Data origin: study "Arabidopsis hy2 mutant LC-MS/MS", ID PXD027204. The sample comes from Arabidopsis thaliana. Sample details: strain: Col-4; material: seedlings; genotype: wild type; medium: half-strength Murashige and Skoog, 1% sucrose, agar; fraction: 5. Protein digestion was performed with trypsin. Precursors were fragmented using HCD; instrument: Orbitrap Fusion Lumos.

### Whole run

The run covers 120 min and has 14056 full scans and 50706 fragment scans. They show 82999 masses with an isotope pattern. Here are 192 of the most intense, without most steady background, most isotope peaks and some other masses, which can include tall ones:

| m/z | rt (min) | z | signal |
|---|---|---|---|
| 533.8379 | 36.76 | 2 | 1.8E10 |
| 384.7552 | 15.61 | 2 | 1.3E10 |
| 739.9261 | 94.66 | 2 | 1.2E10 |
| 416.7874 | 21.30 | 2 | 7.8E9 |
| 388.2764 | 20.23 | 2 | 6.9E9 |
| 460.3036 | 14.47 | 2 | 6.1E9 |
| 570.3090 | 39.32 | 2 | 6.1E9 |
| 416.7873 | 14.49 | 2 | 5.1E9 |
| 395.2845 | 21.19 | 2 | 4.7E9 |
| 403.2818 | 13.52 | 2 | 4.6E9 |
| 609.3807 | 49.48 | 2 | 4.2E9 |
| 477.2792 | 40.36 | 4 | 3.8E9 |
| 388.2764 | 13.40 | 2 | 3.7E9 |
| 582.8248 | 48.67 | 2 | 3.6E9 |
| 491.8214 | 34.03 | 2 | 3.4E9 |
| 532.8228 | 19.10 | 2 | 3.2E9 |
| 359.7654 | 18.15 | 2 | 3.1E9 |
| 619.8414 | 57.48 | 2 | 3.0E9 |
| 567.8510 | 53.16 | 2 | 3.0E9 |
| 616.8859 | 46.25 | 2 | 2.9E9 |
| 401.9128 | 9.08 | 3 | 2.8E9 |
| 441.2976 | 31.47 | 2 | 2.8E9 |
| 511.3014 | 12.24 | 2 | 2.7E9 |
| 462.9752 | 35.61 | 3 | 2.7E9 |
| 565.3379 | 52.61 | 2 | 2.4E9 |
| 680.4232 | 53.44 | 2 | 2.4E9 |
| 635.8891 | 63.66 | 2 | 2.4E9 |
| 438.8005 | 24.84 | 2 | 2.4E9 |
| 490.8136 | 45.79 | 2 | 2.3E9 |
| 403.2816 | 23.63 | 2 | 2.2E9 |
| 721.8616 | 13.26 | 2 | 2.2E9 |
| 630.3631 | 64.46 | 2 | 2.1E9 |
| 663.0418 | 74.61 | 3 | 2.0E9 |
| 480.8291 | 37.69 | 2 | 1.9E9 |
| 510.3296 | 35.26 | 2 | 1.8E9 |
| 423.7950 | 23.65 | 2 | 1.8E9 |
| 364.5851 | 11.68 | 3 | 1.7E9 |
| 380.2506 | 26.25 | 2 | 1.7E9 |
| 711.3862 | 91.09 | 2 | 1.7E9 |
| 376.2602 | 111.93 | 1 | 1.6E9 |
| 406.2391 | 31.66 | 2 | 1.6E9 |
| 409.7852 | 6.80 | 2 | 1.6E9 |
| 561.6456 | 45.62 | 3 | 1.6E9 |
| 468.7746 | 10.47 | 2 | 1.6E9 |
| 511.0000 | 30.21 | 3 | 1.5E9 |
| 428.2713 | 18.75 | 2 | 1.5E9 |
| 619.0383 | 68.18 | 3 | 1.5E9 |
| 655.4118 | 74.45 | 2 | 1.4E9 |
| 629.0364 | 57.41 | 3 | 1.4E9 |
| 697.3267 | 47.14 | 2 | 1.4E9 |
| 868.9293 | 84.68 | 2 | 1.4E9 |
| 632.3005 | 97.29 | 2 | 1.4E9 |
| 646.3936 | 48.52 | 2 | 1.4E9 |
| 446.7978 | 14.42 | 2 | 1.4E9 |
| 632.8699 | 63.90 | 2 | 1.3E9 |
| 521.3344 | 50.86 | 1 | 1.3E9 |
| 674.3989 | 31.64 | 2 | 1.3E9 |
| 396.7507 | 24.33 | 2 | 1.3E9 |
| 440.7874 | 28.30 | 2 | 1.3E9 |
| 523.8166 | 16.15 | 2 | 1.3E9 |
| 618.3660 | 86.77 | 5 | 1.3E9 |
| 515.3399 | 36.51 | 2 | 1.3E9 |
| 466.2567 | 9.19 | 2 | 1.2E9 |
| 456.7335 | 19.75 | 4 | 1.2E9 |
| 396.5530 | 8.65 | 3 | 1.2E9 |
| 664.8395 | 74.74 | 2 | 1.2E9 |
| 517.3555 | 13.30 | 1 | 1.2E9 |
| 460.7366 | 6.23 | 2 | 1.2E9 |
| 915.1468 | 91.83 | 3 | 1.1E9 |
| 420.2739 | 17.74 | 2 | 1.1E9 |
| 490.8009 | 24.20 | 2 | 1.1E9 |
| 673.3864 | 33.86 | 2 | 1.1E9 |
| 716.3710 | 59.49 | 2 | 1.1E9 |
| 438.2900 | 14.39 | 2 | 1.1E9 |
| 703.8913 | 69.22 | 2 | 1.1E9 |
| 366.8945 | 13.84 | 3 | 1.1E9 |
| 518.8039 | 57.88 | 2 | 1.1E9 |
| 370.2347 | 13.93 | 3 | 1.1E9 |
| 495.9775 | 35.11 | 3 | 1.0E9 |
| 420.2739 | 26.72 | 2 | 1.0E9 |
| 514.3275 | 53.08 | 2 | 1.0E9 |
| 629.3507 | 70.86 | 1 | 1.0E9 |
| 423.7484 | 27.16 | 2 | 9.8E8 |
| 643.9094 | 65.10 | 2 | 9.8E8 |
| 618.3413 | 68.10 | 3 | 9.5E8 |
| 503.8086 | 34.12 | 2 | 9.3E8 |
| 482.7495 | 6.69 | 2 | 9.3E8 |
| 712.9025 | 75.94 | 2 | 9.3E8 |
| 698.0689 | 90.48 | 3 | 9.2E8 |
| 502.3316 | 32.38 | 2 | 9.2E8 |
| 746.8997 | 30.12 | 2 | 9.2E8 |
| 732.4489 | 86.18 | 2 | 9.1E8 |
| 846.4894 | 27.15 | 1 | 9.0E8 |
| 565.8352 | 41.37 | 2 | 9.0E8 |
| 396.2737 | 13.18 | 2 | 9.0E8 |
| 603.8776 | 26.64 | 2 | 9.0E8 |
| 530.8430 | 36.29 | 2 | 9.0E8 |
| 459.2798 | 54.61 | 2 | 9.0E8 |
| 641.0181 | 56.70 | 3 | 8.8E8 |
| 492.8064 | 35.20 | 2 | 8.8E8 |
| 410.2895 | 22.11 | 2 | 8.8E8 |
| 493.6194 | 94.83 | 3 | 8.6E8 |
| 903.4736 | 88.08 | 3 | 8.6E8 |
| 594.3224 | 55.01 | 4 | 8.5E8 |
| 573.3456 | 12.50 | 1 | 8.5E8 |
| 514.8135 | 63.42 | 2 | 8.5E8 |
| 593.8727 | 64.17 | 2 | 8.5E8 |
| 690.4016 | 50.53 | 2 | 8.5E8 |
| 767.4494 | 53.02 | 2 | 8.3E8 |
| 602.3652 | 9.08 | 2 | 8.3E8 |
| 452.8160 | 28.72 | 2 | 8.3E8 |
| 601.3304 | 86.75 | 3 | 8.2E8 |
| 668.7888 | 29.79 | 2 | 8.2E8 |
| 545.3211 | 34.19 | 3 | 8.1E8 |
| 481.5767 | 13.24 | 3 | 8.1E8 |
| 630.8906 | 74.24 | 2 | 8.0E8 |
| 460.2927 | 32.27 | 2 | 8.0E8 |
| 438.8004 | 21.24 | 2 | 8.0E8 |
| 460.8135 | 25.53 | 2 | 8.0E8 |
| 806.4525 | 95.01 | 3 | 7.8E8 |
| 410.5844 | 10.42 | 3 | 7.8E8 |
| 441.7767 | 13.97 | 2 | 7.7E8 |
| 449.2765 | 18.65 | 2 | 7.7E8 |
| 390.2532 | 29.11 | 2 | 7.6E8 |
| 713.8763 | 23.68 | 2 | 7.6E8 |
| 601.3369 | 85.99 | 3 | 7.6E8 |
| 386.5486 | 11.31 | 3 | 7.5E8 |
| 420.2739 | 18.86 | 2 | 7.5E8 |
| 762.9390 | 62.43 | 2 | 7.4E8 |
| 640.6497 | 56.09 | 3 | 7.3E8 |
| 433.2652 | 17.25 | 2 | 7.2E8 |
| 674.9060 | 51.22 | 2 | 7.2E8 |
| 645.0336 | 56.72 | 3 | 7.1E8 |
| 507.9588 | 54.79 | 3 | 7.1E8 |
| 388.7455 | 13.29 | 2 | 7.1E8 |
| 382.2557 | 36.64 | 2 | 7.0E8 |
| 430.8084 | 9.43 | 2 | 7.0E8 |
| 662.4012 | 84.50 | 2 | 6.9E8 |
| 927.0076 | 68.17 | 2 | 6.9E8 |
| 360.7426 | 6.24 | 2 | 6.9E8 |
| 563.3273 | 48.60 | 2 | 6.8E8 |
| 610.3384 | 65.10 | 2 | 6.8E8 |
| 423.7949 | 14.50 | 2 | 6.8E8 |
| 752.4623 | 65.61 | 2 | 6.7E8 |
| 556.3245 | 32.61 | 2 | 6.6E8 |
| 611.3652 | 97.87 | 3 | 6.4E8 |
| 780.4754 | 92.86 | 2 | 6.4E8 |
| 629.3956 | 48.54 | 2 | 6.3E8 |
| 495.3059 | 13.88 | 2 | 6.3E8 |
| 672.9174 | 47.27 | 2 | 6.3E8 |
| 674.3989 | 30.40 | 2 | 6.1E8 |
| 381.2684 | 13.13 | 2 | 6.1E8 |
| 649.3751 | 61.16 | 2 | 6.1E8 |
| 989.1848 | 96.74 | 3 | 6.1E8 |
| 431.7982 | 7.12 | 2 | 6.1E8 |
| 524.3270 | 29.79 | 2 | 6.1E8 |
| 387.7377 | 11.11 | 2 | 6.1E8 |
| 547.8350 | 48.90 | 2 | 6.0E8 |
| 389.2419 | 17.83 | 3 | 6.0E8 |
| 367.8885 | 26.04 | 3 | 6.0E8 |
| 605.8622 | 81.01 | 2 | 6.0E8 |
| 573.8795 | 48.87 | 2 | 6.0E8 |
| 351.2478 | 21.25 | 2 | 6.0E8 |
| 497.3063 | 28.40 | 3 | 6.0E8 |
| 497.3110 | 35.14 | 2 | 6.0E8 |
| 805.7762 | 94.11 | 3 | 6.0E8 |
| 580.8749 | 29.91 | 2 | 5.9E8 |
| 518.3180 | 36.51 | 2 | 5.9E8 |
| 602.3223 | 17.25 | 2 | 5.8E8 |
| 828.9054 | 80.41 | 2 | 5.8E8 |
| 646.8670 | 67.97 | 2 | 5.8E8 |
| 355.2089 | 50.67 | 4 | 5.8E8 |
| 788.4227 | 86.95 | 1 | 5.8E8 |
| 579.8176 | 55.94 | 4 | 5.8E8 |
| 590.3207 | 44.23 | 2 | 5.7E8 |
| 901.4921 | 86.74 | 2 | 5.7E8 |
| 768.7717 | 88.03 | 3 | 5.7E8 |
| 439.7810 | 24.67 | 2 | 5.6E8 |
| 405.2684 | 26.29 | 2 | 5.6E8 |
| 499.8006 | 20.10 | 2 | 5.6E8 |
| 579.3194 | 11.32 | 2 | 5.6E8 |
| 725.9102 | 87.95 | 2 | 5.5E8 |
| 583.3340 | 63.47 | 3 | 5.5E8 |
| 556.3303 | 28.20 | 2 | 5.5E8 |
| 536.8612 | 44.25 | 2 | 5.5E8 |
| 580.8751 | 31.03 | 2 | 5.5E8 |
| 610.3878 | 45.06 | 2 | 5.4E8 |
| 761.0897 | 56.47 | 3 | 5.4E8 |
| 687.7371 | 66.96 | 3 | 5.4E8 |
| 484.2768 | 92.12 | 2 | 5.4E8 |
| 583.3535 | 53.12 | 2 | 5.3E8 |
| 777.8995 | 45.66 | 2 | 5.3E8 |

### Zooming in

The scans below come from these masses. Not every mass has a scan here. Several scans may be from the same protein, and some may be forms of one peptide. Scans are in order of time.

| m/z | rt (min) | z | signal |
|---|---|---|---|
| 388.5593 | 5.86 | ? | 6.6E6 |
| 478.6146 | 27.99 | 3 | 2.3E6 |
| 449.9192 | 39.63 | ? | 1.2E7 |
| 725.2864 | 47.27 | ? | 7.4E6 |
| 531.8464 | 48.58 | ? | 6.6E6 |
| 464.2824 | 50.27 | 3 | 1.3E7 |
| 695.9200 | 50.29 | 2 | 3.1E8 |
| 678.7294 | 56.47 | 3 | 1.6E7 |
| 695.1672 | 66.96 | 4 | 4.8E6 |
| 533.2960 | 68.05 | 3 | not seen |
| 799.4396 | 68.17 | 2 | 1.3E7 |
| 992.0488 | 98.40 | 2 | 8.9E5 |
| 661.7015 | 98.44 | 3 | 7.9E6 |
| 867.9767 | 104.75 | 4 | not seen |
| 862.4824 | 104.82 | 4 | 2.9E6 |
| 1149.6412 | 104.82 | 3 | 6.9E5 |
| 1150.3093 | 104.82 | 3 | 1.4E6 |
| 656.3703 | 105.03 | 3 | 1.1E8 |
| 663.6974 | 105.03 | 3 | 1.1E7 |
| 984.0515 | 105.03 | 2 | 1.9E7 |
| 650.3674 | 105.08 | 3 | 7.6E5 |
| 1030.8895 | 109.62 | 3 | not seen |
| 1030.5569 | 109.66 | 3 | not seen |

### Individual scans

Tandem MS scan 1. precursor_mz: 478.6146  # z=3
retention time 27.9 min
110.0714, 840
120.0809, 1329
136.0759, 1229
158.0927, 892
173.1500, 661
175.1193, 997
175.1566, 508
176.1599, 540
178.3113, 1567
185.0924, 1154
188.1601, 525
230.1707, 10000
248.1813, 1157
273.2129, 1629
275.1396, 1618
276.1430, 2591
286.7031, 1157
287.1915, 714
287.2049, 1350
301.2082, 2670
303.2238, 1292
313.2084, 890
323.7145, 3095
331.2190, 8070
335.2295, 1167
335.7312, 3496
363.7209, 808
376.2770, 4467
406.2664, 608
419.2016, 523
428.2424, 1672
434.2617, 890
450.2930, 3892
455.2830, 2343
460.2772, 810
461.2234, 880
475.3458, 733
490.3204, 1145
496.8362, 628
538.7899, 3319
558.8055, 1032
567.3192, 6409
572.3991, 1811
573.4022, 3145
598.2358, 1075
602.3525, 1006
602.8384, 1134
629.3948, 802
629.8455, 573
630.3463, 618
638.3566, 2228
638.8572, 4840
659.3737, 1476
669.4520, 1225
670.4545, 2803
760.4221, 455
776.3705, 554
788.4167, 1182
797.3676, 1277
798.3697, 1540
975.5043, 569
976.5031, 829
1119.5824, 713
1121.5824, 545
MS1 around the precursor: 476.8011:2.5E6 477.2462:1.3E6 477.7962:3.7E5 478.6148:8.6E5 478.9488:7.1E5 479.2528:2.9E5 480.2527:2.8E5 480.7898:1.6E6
Top candidate: (tmt)-APGFGENRK(tmt) (firm, 99%)
From: Chaperonin CPN60, mitochondrial (CPN60, P29197) (or a close relative)
What each peak is: 376.2770 is y1 +K(tmt), 323.7145 is y3 2+ +NR, 567.3192 is y8 2+, 301.2082 is b1 +(tmt)-A, 455.2830 is b3 +PG, 602.3525 is b4 +F, 659.3737 is b5 +G, 788.4167 is b6 +E, 629.3948 is y3-NH3, 558.8055 is y8-NH3 2+, 273.2129 is a1, 760.4221 is a6, 120.0809 is imm(F), 230.1707 is tag ion

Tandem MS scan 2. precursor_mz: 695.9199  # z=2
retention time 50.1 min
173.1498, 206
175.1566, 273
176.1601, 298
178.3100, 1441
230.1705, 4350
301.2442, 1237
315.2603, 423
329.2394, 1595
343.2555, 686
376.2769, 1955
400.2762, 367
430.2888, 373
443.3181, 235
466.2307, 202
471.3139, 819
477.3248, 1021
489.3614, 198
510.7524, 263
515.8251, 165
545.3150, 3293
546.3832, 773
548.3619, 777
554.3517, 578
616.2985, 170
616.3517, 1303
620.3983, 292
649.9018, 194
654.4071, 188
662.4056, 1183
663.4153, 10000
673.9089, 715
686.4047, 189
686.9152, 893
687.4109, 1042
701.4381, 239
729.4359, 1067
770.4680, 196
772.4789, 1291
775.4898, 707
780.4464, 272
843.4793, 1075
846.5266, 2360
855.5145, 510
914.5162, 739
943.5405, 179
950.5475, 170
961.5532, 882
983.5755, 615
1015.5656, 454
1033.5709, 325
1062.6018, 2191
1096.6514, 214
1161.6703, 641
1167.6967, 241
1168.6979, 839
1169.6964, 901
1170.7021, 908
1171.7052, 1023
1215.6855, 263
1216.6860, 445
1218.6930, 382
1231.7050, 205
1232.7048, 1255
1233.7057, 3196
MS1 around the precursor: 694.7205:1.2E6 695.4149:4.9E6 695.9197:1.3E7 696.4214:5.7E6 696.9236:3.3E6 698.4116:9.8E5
Top candidate: (tmt)-VTDALNATK(tmt) (firm, 99%)
From: Chaperonin CPN60, mitochondrial (CPN60, P29197) (or a close relative)
What each peak is: 376.2769 is y1 +K(tmt), 477.3248 is y2 +T, 548.3619 is y3 +A, 662.4056 is y4 +N, 775.4898 is y5 +L, 846.5266 is y6 +A, 961.5532 is y7 +D, 1062.6018 is y8 +T, 329.2394 is b1 +(tmt)-V, 430.2888 is b2 +T, 545.3150 is b3 +D, 616.3517 is b4 +A, 729.4359 is b5 +L, 843.4793 is b6 +N, 914.5162 is b7 +A, 1015.5656 is b8 +T, 943.5405 is y7-H2O, 301.2442 is a1, 701.4381 is a5, 686.9152 is parent-H2O 2+, 687.4109 is parent-NH3 2+, 230.1705 is tag ion

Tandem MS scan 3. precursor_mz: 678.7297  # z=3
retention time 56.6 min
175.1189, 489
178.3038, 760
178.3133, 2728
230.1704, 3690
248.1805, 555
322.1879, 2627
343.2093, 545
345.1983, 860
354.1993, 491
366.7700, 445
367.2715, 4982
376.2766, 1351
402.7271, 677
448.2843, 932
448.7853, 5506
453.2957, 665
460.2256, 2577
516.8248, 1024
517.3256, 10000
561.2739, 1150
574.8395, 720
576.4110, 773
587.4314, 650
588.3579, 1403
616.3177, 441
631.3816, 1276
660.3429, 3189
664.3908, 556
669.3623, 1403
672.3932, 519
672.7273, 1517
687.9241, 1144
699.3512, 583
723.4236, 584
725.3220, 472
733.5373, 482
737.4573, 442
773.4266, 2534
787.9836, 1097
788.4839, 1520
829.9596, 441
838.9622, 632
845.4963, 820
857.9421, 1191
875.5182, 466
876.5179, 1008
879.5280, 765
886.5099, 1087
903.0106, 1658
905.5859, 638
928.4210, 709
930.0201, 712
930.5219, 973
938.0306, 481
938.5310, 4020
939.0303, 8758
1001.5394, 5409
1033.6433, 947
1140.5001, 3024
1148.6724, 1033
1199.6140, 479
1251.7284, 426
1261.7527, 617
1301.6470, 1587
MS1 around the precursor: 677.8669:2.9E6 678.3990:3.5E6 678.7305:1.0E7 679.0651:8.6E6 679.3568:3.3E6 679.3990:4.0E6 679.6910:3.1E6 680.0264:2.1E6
Top candidate: (tmt)-DDTVILDGAGDK(tmt)K(tmt) (firm, 99%)
From: Chaperonin CPN60, mitochondrial (CPN60, P29197)
What each peak is: 376.2766 is y1 +K(tmt), 733.5373 is y2 +K(tmt), 367.2715 is y2 2+, 905.5859 is y4 +GD, 453.2957 is y4 2+, 1033.6433 is y6 +GA, 517.3256 is y6 2+, 1148.6724 is y7 +D, 574.8395 is y7 2+, 1261.7527 is y8 +L, 631.3816 is y8 2+, 687.9241 is y9 2+ +I, 737.4573 is y10 2+ +V, 787.9836 is y11 2+ +T, 845.4963 is y12 2+ +D, 345.1983 is b1 +(tmt)-D, 460.2256 is b2 +D, 561.2739 is b3 +T, 660.3429 is b4 +V, 773.4266 is b5 +I, 886.5099 is b6 +L, 1001.5394 is b7 +D, 1301.6470 is b11, 829.9596 is b12 2+ +K(tmt), 672.7273 is parent-H2O 3+, 230.1704 is tag ion, 788.4839 is y11 2+ M+1

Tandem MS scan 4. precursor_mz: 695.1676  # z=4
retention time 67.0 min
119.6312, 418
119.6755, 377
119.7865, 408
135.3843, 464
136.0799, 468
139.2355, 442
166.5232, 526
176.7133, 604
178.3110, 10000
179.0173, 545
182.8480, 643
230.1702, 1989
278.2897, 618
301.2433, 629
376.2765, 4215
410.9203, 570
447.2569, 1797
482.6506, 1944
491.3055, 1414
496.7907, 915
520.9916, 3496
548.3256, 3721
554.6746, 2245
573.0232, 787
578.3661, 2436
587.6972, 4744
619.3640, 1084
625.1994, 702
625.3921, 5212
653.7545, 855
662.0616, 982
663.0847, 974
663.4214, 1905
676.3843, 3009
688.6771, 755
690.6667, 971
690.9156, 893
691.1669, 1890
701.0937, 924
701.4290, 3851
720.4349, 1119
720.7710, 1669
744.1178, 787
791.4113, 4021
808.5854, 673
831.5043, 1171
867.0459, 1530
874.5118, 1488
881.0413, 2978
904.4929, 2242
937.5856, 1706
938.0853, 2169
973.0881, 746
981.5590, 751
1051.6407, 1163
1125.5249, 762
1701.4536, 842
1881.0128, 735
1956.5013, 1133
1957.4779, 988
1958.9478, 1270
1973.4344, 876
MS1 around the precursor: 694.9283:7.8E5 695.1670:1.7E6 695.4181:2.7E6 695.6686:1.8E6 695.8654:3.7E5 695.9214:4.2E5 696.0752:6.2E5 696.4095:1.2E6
Top candidate: (tmt)-K(tmt)VTVSK(tmt)DDTVILDGAGDK(tmt) (firm, 99%)
From: Chaperonin CPN60, mitochondrial (CPN60, P29197)
What each peak is: 376.2765 is y1 +K(tmt), 491.3055 is y2 +D, 548.3256 is y3 +G, 619.3640 is y4 +A, 676.3843 is y5 +G, 791.4113 is y6 +D, 904.4929 is y7 +L, 482.6506 is b7 3+, 520.9916 is b8 3+ +D, 831.5043 is b9 2+ +T, 554.6746 is b9 3+, 881.0413 is b10 2+ +V, 587.6972 is b10 3+, 937.5856 is b11 2+ +I, 625.3921 is b11 3+, 663.0847 is b12 3+ +L, 1051.6407 is b13 2+ +D, 701.4290 is b13 3+, 720.4349 is b14 3+ +G, 744.1178 is b15 3+ +A, 690.6667 is parent-H2O 4+, 690.9156 is parent-NH3 4+, 230.1702 is tag ion, 663.4214 is b12 3+ M+1, 691.1669 is parent-NH3 4+ M+1, 720.7710 is b14 3+ M+1, 938.0853 is b11 2+ M+1

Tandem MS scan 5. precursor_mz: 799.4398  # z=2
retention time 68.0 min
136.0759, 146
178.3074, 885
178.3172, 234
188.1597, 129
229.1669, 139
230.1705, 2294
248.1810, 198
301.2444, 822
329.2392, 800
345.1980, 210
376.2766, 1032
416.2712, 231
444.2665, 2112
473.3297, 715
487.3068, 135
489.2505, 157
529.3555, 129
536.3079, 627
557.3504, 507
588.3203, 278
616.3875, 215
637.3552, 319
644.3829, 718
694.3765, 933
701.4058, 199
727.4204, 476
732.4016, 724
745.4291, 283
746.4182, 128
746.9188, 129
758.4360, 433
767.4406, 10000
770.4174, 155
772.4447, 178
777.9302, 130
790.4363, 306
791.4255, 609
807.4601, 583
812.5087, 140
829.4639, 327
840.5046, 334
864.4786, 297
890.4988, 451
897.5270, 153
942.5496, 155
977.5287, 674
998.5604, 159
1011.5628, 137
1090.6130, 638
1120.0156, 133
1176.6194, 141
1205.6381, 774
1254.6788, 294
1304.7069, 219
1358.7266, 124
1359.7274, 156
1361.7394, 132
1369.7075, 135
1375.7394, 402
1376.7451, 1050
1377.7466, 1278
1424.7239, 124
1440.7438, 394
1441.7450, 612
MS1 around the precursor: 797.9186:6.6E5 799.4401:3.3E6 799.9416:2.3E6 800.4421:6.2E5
Top candidate: (tmt)-VDLSM(ox)LGTC(cam)K(tmt) (firm, 99%)
From: Chaperonin CPN60, mitochondrial (CPN60, P29197)
What each peak is: 376.2766 is y1 +K(tmt), 536.3079 is y2 +C(cam), 637.3552 is y3 +T, 694.3765 is y4 +G, 807.4601 is y5 +L, 329.2392 is b1 +(tmt)-V, 444.2665 is b2 +D, 557.3504 is b3 +L, 644.3829 is b4 +S, 791.4255 is b5 +M(ox), 890.4988 is y6-CH4SO, 977.5287 is y7-CH4SO, 1090.6130 is y8-CH4SO, 1205.6381 is y9-CH4SO, 727.4204 is b5-CH4SO, 840.5046 is b6-CH4SO, 897.5270 is b7-CH4SO, 301.2444 is a1, 416.2712 is a2, 529.3555 is a3, 616.3875 is a4, 767.4406 is parent-CH4SO 2+, 790.4363 is parent-H2O 2+, 230.1705 is tag ion

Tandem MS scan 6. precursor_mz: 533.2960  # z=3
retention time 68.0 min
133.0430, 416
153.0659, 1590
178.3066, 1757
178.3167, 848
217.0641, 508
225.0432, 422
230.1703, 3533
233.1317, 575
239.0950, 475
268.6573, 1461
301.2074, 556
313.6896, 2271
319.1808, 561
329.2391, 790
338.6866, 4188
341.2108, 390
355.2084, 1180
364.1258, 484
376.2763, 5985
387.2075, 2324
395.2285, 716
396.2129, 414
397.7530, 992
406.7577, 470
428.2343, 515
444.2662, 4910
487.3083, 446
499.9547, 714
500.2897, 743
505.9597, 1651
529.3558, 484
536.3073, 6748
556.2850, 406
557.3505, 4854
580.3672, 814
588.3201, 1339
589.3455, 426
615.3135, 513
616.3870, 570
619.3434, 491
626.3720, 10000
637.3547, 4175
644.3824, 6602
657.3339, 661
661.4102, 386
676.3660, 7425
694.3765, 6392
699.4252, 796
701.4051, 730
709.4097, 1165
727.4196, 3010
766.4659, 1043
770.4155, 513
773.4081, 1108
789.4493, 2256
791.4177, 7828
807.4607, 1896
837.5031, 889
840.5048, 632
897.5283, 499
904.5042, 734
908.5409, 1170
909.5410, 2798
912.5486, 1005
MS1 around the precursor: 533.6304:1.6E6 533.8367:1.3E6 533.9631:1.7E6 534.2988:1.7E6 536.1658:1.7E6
The same neutral mass as scan 5, in a different charge state and at about the same time. The peaks in common include scan 5's b3, b4, b5, y1, y2, y3, y4 and y5.
Top candidate: (tmt)-VDLSM(ox)LGTC(cam)K(tmt) (firm, 99%)
From: Chaperonin CPN60, mitochondrial (CPN60, P29197)
What each peak is: 376.2763 is y1 +K(tmt), 536.3073 is y2 +C(cam), 268.6573 is y2 2+, 637.3547 is y3 +T, 319.1808 is y3 2+, 694.3765 is y4 +G, 807.4607 is y5 +L, 329.2391 is b1 +(tmt)-V, 444.2662 is b2 +D, 557.3505 is b3 +L, 644.3824 is b4 +S, 791.4177 is b5 +M(ox), 904.5042 is b6 +L, 619.3434 is y3-H2O, 676.3660 is y4-H2O, 338.6866 is y4-H2O 2+, 789.4493 is y5-H2O, 395.2285 is y5-H2O 2+, 626.3720 is b4-H2O, 727.4196 is b5-CH4SO, 773.4081 is b5-H2O, 840.5048 is b6-CH4SO, 897.5283 is b7-CH4SO, 529.3558 is a3, 616.3870 is a4, 133.0430 is imm(C(cam)), 230.1703 is tag ion

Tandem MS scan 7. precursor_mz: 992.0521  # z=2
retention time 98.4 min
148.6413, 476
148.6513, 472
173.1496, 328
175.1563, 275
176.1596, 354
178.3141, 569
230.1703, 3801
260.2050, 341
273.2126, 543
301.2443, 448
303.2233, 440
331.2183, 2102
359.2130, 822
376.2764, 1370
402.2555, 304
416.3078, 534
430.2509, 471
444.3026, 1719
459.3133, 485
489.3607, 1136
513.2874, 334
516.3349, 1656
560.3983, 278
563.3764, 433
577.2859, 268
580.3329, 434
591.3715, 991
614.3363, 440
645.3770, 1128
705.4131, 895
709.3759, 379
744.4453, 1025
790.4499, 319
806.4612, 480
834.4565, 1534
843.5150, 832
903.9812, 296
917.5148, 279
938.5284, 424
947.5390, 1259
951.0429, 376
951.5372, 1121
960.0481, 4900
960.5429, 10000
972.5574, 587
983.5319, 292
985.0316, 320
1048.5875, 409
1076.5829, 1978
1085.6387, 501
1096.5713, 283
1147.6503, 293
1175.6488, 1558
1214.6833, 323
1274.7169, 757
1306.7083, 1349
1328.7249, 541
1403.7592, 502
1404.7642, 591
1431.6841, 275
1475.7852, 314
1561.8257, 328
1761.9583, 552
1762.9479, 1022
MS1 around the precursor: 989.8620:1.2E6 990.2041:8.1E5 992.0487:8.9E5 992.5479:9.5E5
Top candidate: (tmt)-TLFNELEVVEGM(ox)K(tmt) (firm, 99%)
From: Chaperonin CPN60, mitochondrial (CPN60, P29197) (or a close relative)
What each peak is: 376.2764 is y1 +K(tmt), 580.3329 is y3 +GM(ox), 709.3759 is y4 +E, 331.2183 is b1 +(tmt)-T, 444.3026 is b2 +L, 591.3715 is b3 +F, 705.4131 is b4 +N, 834.4565 is b5 +E, 947.5390 is b6 +L, 1076.5829 is b7 +E, 1175.6488 is b8 +V, 1274.7169 is b9 +V, 1403.7592 is b10 +E, 459.3133 is y2-CH4SO, 516.3349 is y3-CH4SO, 645.3770 is y4-CH4SO, 744.4453 is y5-CH4SO, 843.5150 is y6-CH4SO, 972.5574 is y7-CH4SO, 1085.6387 is y8-CH4SO, 1214.6833 is y9-CH4SO, 1328.7249 is y10-CH4SO, 303.2233 is a1, 416.3078 is a2, 563.3764 is a3, 806.4612 is a5, 1048.5875 is a7, 1147.6503 is a8, 960.0481 is parent-CH4SO 2+, 983.5319 is parent-NH3 2+, 230.1703 is tag ion, 960.5429 is parent-CH4SO 2+ M+1, 1404.7642 is b10 M+1

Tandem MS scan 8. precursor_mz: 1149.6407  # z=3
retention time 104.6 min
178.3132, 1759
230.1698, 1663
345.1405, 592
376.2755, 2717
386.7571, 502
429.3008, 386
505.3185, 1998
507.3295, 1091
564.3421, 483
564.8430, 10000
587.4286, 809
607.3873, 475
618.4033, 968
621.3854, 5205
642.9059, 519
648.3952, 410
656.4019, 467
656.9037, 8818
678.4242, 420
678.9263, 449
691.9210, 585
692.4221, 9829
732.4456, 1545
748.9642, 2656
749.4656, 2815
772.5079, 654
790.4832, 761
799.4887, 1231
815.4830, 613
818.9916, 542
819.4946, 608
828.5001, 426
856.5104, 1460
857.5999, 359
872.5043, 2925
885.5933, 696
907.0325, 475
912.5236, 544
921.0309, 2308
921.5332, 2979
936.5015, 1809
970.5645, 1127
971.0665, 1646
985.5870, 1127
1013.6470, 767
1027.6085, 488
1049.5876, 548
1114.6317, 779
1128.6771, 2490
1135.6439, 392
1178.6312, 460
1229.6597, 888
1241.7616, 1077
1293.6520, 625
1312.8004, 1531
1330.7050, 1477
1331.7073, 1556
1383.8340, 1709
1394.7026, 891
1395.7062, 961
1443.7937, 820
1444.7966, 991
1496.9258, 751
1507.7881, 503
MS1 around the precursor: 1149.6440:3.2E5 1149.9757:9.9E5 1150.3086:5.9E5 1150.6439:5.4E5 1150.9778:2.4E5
Top candidate: (tmt)-K(tmt)ANLQDLAALTGGEVITDELGM(ox)NLEK(tmt) (firm, 99%)
From: Chaperonin CPN60, mitochondrial (CPN60, P29197)
What each peak is: 376.2755 is y1 +K(tmt), 505.3185 is y2 +E, 618.4033 is y3 +L, 732.4456 is y4 +N, 936.5015 is y6 +GM(ox), 1049.5876 is y7 +L, 1178.6312 is y8 +E, 1293.6520 is y9 +D, 1394.7026 is y10 +T, 1507.7881 is y11 +I, 587.4286 is b1 +(tmt)-K(tmt), 772.5079 is b3 +AN, 386.7571 is b3 2+, 885.5933 is b4 +L, 1013.6470 is b5 +Q, 507.3295 is b5 2+, 1128.6771 is b6 +D, 564.8430 is b6 2+, 1241.7616 is b7 +L, 621.3854 is b7 2+, 1312.8004 is b8 +A, 656.9037 is b8 2+, 1383.8340 is b9 +A, 692.4221 is b9 2+, 1496.9258 is b10 +L, 748.9642 is b10 2+, 799.4887 is b11 2+ +T, 856.5104 is b13 2+ +GG, 921.0309 is b14 2+ +E, 970.5645 is b15 2+ +V, 815.4830 is y5-CH4SO, 872.5043 is y6-CH4SO, 985.5870 is y7-CH4SO, 1114.6317 is y8-CH4SO, 1229.6597 is y9-CH4SO, 1330.7050 is y10-CH4SO, 1443.7937 is y11-CH4SO, 648.3952 is b8-NH3 2+, 790.4832 is b11-H2O 2+, 818.9916 is b12-H2O 2+, 912.5236 is b14-NH3 2+, 857.5999 is a4, 345.1405 is internal-TGGE, 230.1698 is tag ion, 749.4656 is b10 2+ M+1, 819.4946 is b12-H2O 2+ M+1, 921.5332 is b14 2+ M+1, 971.0665 is b15 2+ M+1, 1331.7073 is y10-CH4SO M+1, 1395.7062 is y10 M+1, 1444.7966 is y11-CH4SO M+1

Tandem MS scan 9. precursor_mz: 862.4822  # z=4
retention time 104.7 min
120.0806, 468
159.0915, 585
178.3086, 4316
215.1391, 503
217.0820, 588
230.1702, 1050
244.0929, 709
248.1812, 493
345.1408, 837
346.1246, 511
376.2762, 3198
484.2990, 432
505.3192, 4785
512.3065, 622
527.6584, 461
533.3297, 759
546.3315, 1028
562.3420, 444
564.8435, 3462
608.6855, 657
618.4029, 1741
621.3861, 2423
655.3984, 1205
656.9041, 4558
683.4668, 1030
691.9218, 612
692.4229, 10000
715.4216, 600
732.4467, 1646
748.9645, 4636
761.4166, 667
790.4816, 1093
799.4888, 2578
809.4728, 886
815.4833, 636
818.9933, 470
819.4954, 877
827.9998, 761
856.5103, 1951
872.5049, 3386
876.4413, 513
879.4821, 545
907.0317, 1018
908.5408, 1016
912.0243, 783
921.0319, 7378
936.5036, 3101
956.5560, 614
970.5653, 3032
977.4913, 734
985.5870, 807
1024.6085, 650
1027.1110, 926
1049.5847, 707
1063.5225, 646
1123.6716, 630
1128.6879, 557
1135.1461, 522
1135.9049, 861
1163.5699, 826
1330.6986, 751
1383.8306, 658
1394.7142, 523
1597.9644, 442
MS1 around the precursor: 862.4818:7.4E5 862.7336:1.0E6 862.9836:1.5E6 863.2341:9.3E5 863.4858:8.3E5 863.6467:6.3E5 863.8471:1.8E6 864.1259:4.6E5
Same neutral mass as scan 8, in a different charge state and at about the same time. Recurring here: that scan's b15 2+, y1, y2, y3, y4, y6, y7 and y10.
Top candidate: (tmt)-K(tmt)ANLQDLAALTGGEVITDELGM(ox)NLEK(tmt) (firm, 99%)
From: Chaperonin CPN60, mitochondrial (CPN60, P29197)
What each peak is: 376.2762 is y1 +K(tmt), 505.3192 is y2 +E, 618.4029 is y3 +L, 732.4467 is y4 +N, 879.4821 is y5 +M(ox), 936.5036 is y6 +G, 1049.5847 is y7 +L, 1394.7142 is y10 +TDE, 1128.6879 is b6, 564.8435 is b6 2+, 621.3861 is b7 2+ +L, 656.9041 is b8 2+ +A, 1383.8306 is b9 +A, 692.4229 is b9 2+, 748.9645 is b10 2+ +L, 1597.9644 is b11 +T, 799.4888 is b11 2+, 827.9998 is b12 2+ +G, 856.5103 is b13 2+ +G, 921.0319 is b14 2+ +E, 970.5653 is b15 2+ +V, 1027.1110 is b16 2+ +I, 1135.1461 is b18 2+ +TD, 715.4216 is y4-NH3, 815.4833 is y5-CH4SO, 872.5049 is y6-CH4SO, 985.5870 is y7-CH4SO, 1330.6986 is y10-CH4SO, 790.4816 is b11-H2O 2+, 818.9933 is b12-H2O 2+, 912.0243 is b14-H2O 2+, 215.1391 is internal-LT, 217.0820 is internal-TD, 244.0929 is internal-QD, 345.1408 is internal-TGGE, 346.1246 is internal-TDE, 230.1702 is tag ion, 819.4954 is b12-H2O 2+ M+1

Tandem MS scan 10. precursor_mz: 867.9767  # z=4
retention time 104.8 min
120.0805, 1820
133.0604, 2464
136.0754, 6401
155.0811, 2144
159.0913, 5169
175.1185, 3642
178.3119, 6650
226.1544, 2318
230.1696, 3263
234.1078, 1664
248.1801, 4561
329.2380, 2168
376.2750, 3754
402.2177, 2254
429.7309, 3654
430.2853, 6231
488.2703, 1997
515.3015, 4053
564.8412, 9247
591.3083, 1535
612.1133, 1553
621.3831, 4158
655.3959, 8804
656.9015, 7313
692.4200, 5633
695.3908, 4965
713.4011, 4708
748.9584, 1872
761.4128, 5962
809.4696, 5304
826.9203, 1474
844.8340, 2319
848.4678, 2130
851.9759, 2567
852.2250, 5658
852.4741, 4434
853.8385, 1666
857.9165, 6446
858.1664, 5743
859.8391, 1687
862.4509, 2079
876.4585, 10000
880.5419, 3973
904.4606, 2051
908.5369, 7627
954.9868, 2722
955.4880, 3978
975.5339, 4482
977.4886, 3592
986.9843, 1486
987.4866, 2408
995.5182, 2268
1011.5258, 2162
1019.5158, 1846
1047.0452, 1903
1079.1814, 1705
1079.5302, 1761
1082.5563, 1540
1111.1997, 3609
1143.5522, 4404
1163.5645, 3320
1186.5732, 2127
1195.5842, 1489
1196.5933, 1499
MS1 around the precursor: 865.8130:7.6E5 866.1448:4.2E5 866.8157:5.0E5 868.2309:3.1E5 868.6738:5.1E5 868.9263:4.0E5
Top candidate: (tmt)-K(tmt)ANLQDLAALTGGEVITDELGM(ox)NLEK(tmt) with a sodium ion in place of a proton (+21.982 Da); the site is not settled (tentative, 40%)
From: Chaperonin CPN60, mitochondrial (CPN60, P29197), if the peptide is right
What each peak is: 376.2750 is y1 +K(tmt), 986.9843 is y16 2+, 564.8412 is b6 2+, 621.3831 is b7 2+ +L, 656.9015 is b8 2+ +A, 692.4200 is b9 2+ +A, 748.9584 is b10 2+ +L, 862.4509 is y5-NH3, 954.9868 is y16-CH4SO 2+, 851.9759 is parent-CH4SO 4+, 230.1696 is tag ion, 852.2250 is parent-CH4SO 4+ M+1, 852.4741 is parent-CH4SO 4+ M+2, 955.4880 is y16-CH4SO 2+ M+1, 987.4866 is y16 2+ M+1

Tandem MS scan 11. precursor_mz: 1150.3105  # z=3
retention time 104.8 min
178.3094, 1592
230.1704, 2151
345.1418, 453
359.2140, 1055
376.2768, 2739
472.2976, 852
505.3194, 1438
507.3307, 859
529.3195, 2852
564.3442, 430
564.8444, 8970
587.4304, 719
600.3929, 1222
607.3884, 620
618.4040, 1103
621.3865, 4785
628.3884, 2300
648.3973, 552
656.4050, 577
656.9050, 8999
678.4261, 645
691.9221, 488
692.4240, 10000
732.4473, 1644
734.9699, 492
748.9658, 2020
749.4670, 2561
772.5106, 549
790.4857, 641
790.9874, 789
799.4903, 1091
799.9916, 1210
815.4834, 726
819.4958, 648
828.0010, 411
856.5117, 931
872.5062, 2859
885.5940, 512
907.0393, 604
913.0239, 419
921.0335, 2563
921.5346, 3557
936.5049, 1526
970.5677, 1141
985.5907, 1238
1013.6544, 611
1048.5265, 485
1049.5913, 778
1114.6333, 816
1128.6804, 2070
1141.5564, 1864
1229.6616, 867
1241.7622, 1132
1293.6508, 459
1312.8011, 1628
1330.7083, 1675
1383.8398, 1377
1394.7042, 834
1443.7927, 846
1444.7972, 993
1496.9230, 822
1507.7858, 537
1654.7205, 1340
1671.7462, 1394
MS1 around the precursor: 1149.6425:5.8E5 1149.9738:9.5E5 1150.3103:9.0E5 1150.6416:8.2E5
Top candidate: (tmt)-K(tmt)ANLQDLAALTGGEVITDELGM(ox)NLEK(tmt) via the M+2 peak (firm, 99%)
From: Chaperonin CPN60, mitochondrial (CPN60, P29197)
What each peak is: 376.2768 is y1 +K(tmt), 505.3194 is y2 +E, 618.4040 is y3 +L, 732.4473 is y4 +N, 936.5049 is y6 +GM(ox), 1049.5913 is y7 +L, 1293.6508 is y9 +DE, 1394.7042 is y10 +T, 1507.7858 is y11 +I, 587.4304 is b1 +(tmt)-K(tmt), 772.5106 is b3 +AN, 885.5940 is b4 +L, 1013.6544 is b5 +Q, 507.3307 is b5 2+, 1128.6804 is b6 +D, 564.8444 is b6 2+, 1241.7622 is b7 +L, 621.3865 is b7 2+, 1312.8011 is b8 +A, 656.9050 is b8 2+, 1383.8398 is b9 +A, 692.4240 is b9 2+, 1496.9230 is b10 +L, 748.9658 is b10 2+, 799.4903 is b11 2+ +T, 828.0010 is b12 2+ +G, 856.5117 is b13 2+ +G, 921.0335 is b14 2+ +E, 970.5677 is b15 2+ +V, 600.3929 is y3-H2O, 815.4834 is y5-CH4SO, 872.5062 is y6-CH4SO, 985.5907 is y7-CH4SO, 1114.6333 is y8-CH4SO, 1229.6616 is y9-CH4SO, 1330.7083 is y10-CH4SO, 1443.7927 is y11-CH4SO, 648.3973 is b8-NH3 2+, 790.4857 is b11-H2O 2+, 345.1418 is internal-TGGE, 230.1704 is tag ion, 749.4670 is b10 2+ M+1, 790.9874 is b11-H2O 2+ M+1, 799.9916 is b11 2+ M+1, 921.5346 is b14 2+ M+1, 1444.7972 is y11-CH4SO M+1

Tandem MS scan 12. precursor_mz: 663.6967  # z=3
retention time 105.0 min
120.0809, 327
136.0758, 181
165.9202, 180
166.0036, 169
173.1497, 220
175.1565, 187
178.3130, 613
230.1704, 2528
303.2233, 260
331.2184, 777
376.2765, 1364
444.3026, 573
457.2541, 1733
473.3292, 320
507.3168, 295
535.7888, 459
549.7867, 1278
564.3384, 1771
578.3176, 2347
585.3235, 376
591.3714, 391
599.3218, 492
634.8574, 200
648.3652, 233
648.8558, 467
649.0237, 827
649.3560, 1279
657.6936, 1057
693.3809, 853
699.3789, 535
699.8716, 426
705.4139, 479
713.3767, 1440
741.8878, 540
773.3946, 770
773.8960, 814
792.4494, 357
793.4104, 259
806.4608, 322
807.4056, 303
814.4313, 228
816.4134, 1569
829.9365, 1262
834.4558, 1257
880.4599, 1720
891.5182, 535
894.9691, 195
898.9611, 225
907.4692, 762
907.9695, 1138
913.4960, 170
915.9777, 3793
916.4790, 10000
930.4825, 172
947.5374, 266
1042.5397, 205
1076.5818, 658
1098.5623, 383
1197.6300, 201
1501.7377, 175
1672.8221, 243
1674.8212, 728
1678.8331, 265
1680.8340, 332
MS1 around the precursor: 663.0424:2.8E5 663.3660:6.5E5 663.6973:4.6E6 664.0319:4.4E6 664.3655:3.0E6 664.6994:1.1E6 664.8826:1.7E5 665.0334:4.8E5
Relative to scan 7, this peptide measures about 5.98 Da heavier. The peaks in common include that scan's b1, b2, b3, b4, b5, b6 and y1.
Top candidate: (tmt)-TLFNELEVVEGMK(tmt) plus a sodium ion in place of a proton (+21.982 Da), site not determined (good, 90%)
From: Chaperonin CPN60, mitochondrial (CPN60, P29197) (or a close relative)
What each peak is: 376.2765 is y1 +K(tmt), 507.3168 is y2 +M, 564.3384 is y3 +G, 693.3809 is y4 +E, 792.4494 is y5 +V, 891.5182 is y6 +V, 1042.5397 is y7 +E(na), 578.3176 is y8 2+ +L, 773.3946 is y11 2+ +FNE, 829.9365 is y12 2+ +L, 331.2184 is b1 +(tmt)-T, 444.3026 is b2 +L, 591.3714 is b3 +F, 705.4139 is b4 +N, 834.4558 is b5 +E, 947.5374 is b6 +L, 1098.5623 is b7 +E(na), 1197.6300 is b8 +V, 303.2233 is a1, 806.4608 is a5, 657.6936 is parent-H2O 3+, 120.0809 is imm(F), 230.1704 is tag ion, 773.8960 is y11 2+ M+1

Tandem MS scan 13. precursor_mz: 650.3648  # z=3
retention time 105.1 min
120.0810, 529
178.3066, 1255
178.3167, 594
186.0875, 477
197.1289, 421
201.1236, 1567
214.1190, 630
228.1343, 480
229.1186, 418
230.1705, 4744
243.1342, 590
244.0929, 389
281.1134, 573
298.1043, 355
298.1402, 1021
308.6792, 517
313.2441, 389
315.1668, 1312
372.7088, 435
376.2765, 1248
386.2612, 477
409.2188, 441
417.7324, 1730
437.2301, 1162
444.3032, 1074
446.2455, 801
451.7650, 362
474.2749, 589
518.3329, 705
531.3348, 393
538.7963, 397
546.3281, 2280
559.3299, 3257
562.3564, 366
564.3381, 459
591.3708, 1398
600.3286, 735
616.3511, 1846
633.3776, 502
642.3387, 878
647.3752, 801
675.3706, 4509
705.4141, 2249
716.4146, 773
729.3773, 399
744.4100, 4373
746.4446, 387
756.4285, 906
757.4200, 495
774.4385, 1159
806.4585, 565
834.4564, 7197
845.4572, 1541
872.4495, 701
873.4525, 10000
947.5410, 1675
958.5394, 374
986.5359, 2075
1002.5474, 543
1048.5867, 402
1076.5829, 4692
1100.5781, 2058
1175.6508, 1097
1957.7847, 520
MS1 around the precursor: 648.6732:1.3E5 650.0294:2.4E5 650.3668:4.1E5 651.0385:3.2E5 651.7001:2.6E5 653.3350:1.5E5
Against scan 7, the neutral mass is about 34.02 Da lighter. Recurring here: scan 7's b2, b3, b4, b5, b6, b7, b8 and y1. Shifted by that mass: scan 7's y4 to 675.3706.
Top candidate: (tmt)-TLFNELEVVE(-h2o)GMK(tmt) (good, 85%)
From: Chaperonin CPN60, mitochondrial (CPN60, P29197) (or a close relative)
What each peak is: 376.2765 is y1 +K(tmt), 564.3381 is y3 +GM, 675.3706 is y4 +E(-h2o), 774.4385 is y5 +V, 1002.5474 is y7 +EV, 444.3032 is b2 +(tmt)-TL, 591.3708 is b3 +F, 705.4141 is b4 +N, 834.4564 is b5 +E, 947.5410 is b6 +L, 1076.5829 is b7 +E, 1175.6508 is b8 +V, 546.3281 is y3-H2O, 756.4285 is y5-H2O, 806.4585 is a5, 1048.5867 is a7, 120.0810 is imm(F), 230.1705 is tag ion

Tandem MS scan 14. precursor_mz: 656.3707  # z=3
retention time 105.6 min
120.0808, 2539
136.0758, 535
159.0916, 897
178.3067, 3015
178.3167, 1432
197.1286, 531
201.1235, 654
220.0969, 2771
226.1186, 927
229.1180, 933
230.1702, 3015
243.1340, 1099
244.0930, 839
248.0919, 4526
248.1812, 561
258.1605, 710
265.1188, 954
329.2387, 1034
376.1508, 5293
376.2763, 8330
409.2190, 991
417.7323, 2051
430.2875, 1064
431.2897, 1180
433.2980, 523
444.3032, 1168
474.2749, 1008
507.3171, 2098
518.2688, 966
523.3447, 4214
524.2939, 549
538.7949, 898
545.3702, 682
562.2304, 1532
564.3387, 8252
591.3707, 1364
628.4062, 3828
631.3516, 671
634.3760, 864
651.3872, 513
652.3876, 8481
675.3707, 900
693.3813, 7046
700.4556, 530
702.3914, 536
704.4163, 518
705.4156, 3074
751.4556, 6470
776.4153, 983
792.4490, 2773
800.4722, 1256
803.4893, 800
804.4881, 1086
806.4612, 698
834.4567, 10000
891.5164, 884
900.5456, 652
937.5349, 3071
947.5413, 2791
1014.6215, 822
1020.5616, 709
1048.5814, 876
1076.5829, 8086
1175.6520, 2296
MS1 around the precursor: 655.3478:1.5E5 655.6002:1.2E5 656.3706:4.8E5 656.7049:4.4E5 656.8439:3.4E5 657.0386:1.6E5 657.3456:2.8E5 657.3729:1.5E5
Relative to scan 7, this peptide measures about 16.00 Da lighter. The peaks in common include that scan's b2, b3, b4, b5, b6, b7, b8 and y1. Moved by the same mass: scan 7's y3 to 564.3387, y4 to 693.3813.
Top candidate: (tmt)-TLFNELEVVEGMK(tmt) (firm, 99%)
From: Chaperonin CPN60, mitochondrial (CPN60, P29197) (or a close relative)
What each peak is: 376.2763 is y1 +K(tmt), 507.3171 is y2 +M, 564.3387 is y3 +G, 693.3813 is y4 +E, 792.4490 is y5 +V, 891.5164 is y6 +V, 1020.5616 is y7 +E, 444.3032 is b2 +(tmt)-TL, 591.3707 is b3 +F, 705.4156 is b4 +N, 834.4567 is b5 +E, 947.5413 is b6 +L, 1076.5829 is b7 +E, 1175.6520 is b8 +V, 675.3707 is y4-H2O, 806.4612 is a5, 201.1235 is internal-EV-CO, 229.1180 is internal-EV, 243.1340 is internal-EL, 244.0930 is internal-NE, 120.0808 is imm(F), 230.1702 is tag ion

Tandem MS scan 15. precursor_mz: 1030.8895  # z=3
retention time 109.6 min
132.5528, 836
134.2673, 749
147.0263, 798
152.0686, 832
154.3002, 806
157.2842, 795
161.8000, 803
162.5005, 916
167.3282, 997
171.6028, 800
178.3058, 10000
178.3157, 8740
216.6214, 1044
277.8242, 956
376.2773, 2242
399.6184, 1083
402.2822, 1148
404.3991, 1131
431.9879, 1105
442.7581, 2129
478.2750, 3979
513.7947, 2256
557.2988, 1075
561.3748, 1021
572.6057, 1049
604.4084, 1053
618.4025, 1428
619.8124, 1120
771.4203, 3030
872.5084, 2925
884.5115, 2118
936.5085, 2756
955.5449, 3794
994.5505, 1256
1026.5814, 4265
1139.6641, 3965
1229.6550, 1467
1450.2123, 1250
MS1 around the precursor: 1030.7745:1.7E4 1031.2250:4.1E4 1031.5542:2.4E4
Top candidate: (tmt)-ANLQDLAALTGGEVITDELGM(ox)NLEK(tmt) via the M+1 peak (good, 90%)
From: Chaperonin CPN60, mitochondrial (CPN60, P29197)
What each peak is: 376.2773 is y1 +K(tmt), 618.4025 is y3 +LE, 936.5085 is y6 +GM(ox)N, 771.4203 is b5, 884.5115 is b6 +L, 955.5449 is b7 +A, 1026.5814 is b8 +A, 1139.6641 is b9 +L, 872.5084 is y6-CH4SO, 1229.6550 is y9-CH4SO

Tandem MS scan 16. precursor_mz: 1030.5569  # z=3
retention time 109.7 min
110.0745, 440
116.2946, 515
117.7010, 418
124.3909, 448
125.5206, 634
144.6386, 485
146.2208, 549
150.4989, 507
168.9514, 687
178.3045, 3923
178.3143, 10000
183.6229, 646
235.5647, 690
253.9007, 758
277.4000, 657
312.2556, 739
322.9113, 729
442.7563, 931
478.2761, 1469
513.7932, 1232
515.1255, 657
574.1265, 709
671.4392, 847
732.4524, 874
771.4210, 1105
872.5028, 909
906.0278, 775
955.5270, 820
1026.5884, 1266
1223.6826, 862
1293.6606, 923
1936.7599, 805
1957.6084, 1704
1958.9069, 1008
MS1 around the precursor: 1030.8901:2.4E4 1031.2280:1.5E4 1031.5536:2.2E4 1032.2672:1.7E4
Compared with scan 9, the neutral mass is about 357.25 Da lighter. Shared peaks include that scan's y4. Shifted by that mass: that scan's b6 to 771.4210 (b5 here), b9 to 1026.5884 (b8 here).
Top candidate: (tmt)-ANLQDLAALTGGEVITDELGM(ox)NLEK(tmt) (tentative, 60%)
From: Chaperonin CPN60, mitochondrial (CPN60, P29197), if the peptide is right
What each peak is: 732.4524 is y4, 1293.6606 is y9, 771.4210 is b5, 955.5270 is b7 +LA, 1026.5884 is b8 +A, 872.5028 is y6-CH4SO, 1223.6826 is b10-NH3

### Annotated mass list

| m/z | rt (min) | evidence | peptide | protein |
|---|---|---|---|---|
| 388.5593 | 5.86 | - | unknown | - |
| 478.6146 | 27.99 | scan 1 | (tmt)-APGFGENRK(tmt) | CPN60 (or a close relative) |
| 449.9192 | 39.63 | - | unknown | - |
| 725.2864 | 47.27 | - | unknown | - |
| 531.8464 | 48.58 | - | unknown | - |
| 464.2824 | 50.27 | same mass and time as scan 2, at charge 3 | (tmt)-VTDALNATK(tmt) | CPN60 (or a close relative) |
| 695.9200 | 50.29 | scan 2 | (tmt)-VTDALNATK(tmt) | CPN60 (or a close relative) |
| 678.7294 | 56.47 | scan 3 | (tmt)-DDTVILDGAGDK(tmt)K(tmt) | CPN60 |
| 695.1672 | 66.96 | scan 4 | (tmt)-K(tmt)VTVSK(tmt)DDTVILDGAGDK(tmt) | CPN60 |
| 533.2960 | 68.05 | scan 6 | (tmt)-VDLSM(ox)LGTC(cam)K(tmt) | CPN60 |
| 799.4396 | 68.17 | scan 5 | (tmt)-VDLSM(ox)LGTC(cam)K(tmt) | CPN60 |
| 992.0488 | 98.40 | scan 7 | (tmt)-TLFNELEVVEGM(ox)K(tmt) | CPN60 (or a close relative) |
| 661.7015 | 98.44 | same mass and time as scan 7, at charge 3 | (tmt)-TLFNELEVVEGM(ox)K(tmt) | CPN60 (or a close relative) |
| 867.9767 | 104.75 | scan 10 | (tmt)-K(tmt)ANLQDLAALTGGEVITDELGM(ox)NLEK(tmt) plus a sodium ion in place of a proton (+21.982 Da), site not determined (only a guess) | CPN60, if the peptide is right |
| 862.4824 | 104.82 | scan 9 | (tmt)-K(tmt)ANLQDLAALTGGEVITDELGM(ox)NLEK(tmt) | CPN60 |
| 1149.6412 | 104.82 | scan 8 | (tmt)-K(tmt)ANLQDLAALTGGEVITDELGM(ox)NLEK(tmt) | CPN60 |
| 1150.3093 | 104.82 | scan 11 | (tmt)-K(tmt)ANLQDLAALTGGEVITDELGM(ox)NLEK(tmt) via the M+2 peak | CPN60 |
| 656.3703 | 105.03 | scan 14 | (tmt)-TLFNELEVVEGMK(tmt) | CPN60 (or a close relative) |
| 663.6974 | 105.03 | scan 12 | (tmt)-TLFNELEVVEGMK(tmt) plus a sodium ion in place of a proton (+21.982 Da), site not determined | CPN60 (or a close relative) |
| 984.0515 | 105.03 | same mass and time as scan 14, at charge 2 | (tmt)-TLFNELEVVEGMK(tmt) | CPN60 (or a close relative) |
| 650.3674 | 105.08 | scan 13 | (tmt)-TLFNELEVVE(-h2o)GMK(tmt) | CPN60 (or a close relative) |
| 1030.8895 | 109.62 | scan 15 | (tmt)-ANLQDLAALTGGEVITDELGM(ox)NLEK(tmt) via the M+1 peak | CPN60 |
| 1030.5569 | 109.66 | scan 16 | (tmt)-ANLQDLAALTGGEVITDELGM(ox)NLEK(tmt) (uncertain) | CPN60, if the peptide is right |

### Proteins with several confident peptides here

- Scans 1, 2, 3, 4, 5, 6, 7, 8, 9, 11, 12, 13, 14 and 15: 8 peptides of Chaperonin CPN60, mitochondrial (CPN60, P29197). These scans cover residues 212-224, 308-370 and 426-434 of its 577 residues. 3 of the peptides could also come from a close relative. Scans 10 and 16 may belong here too.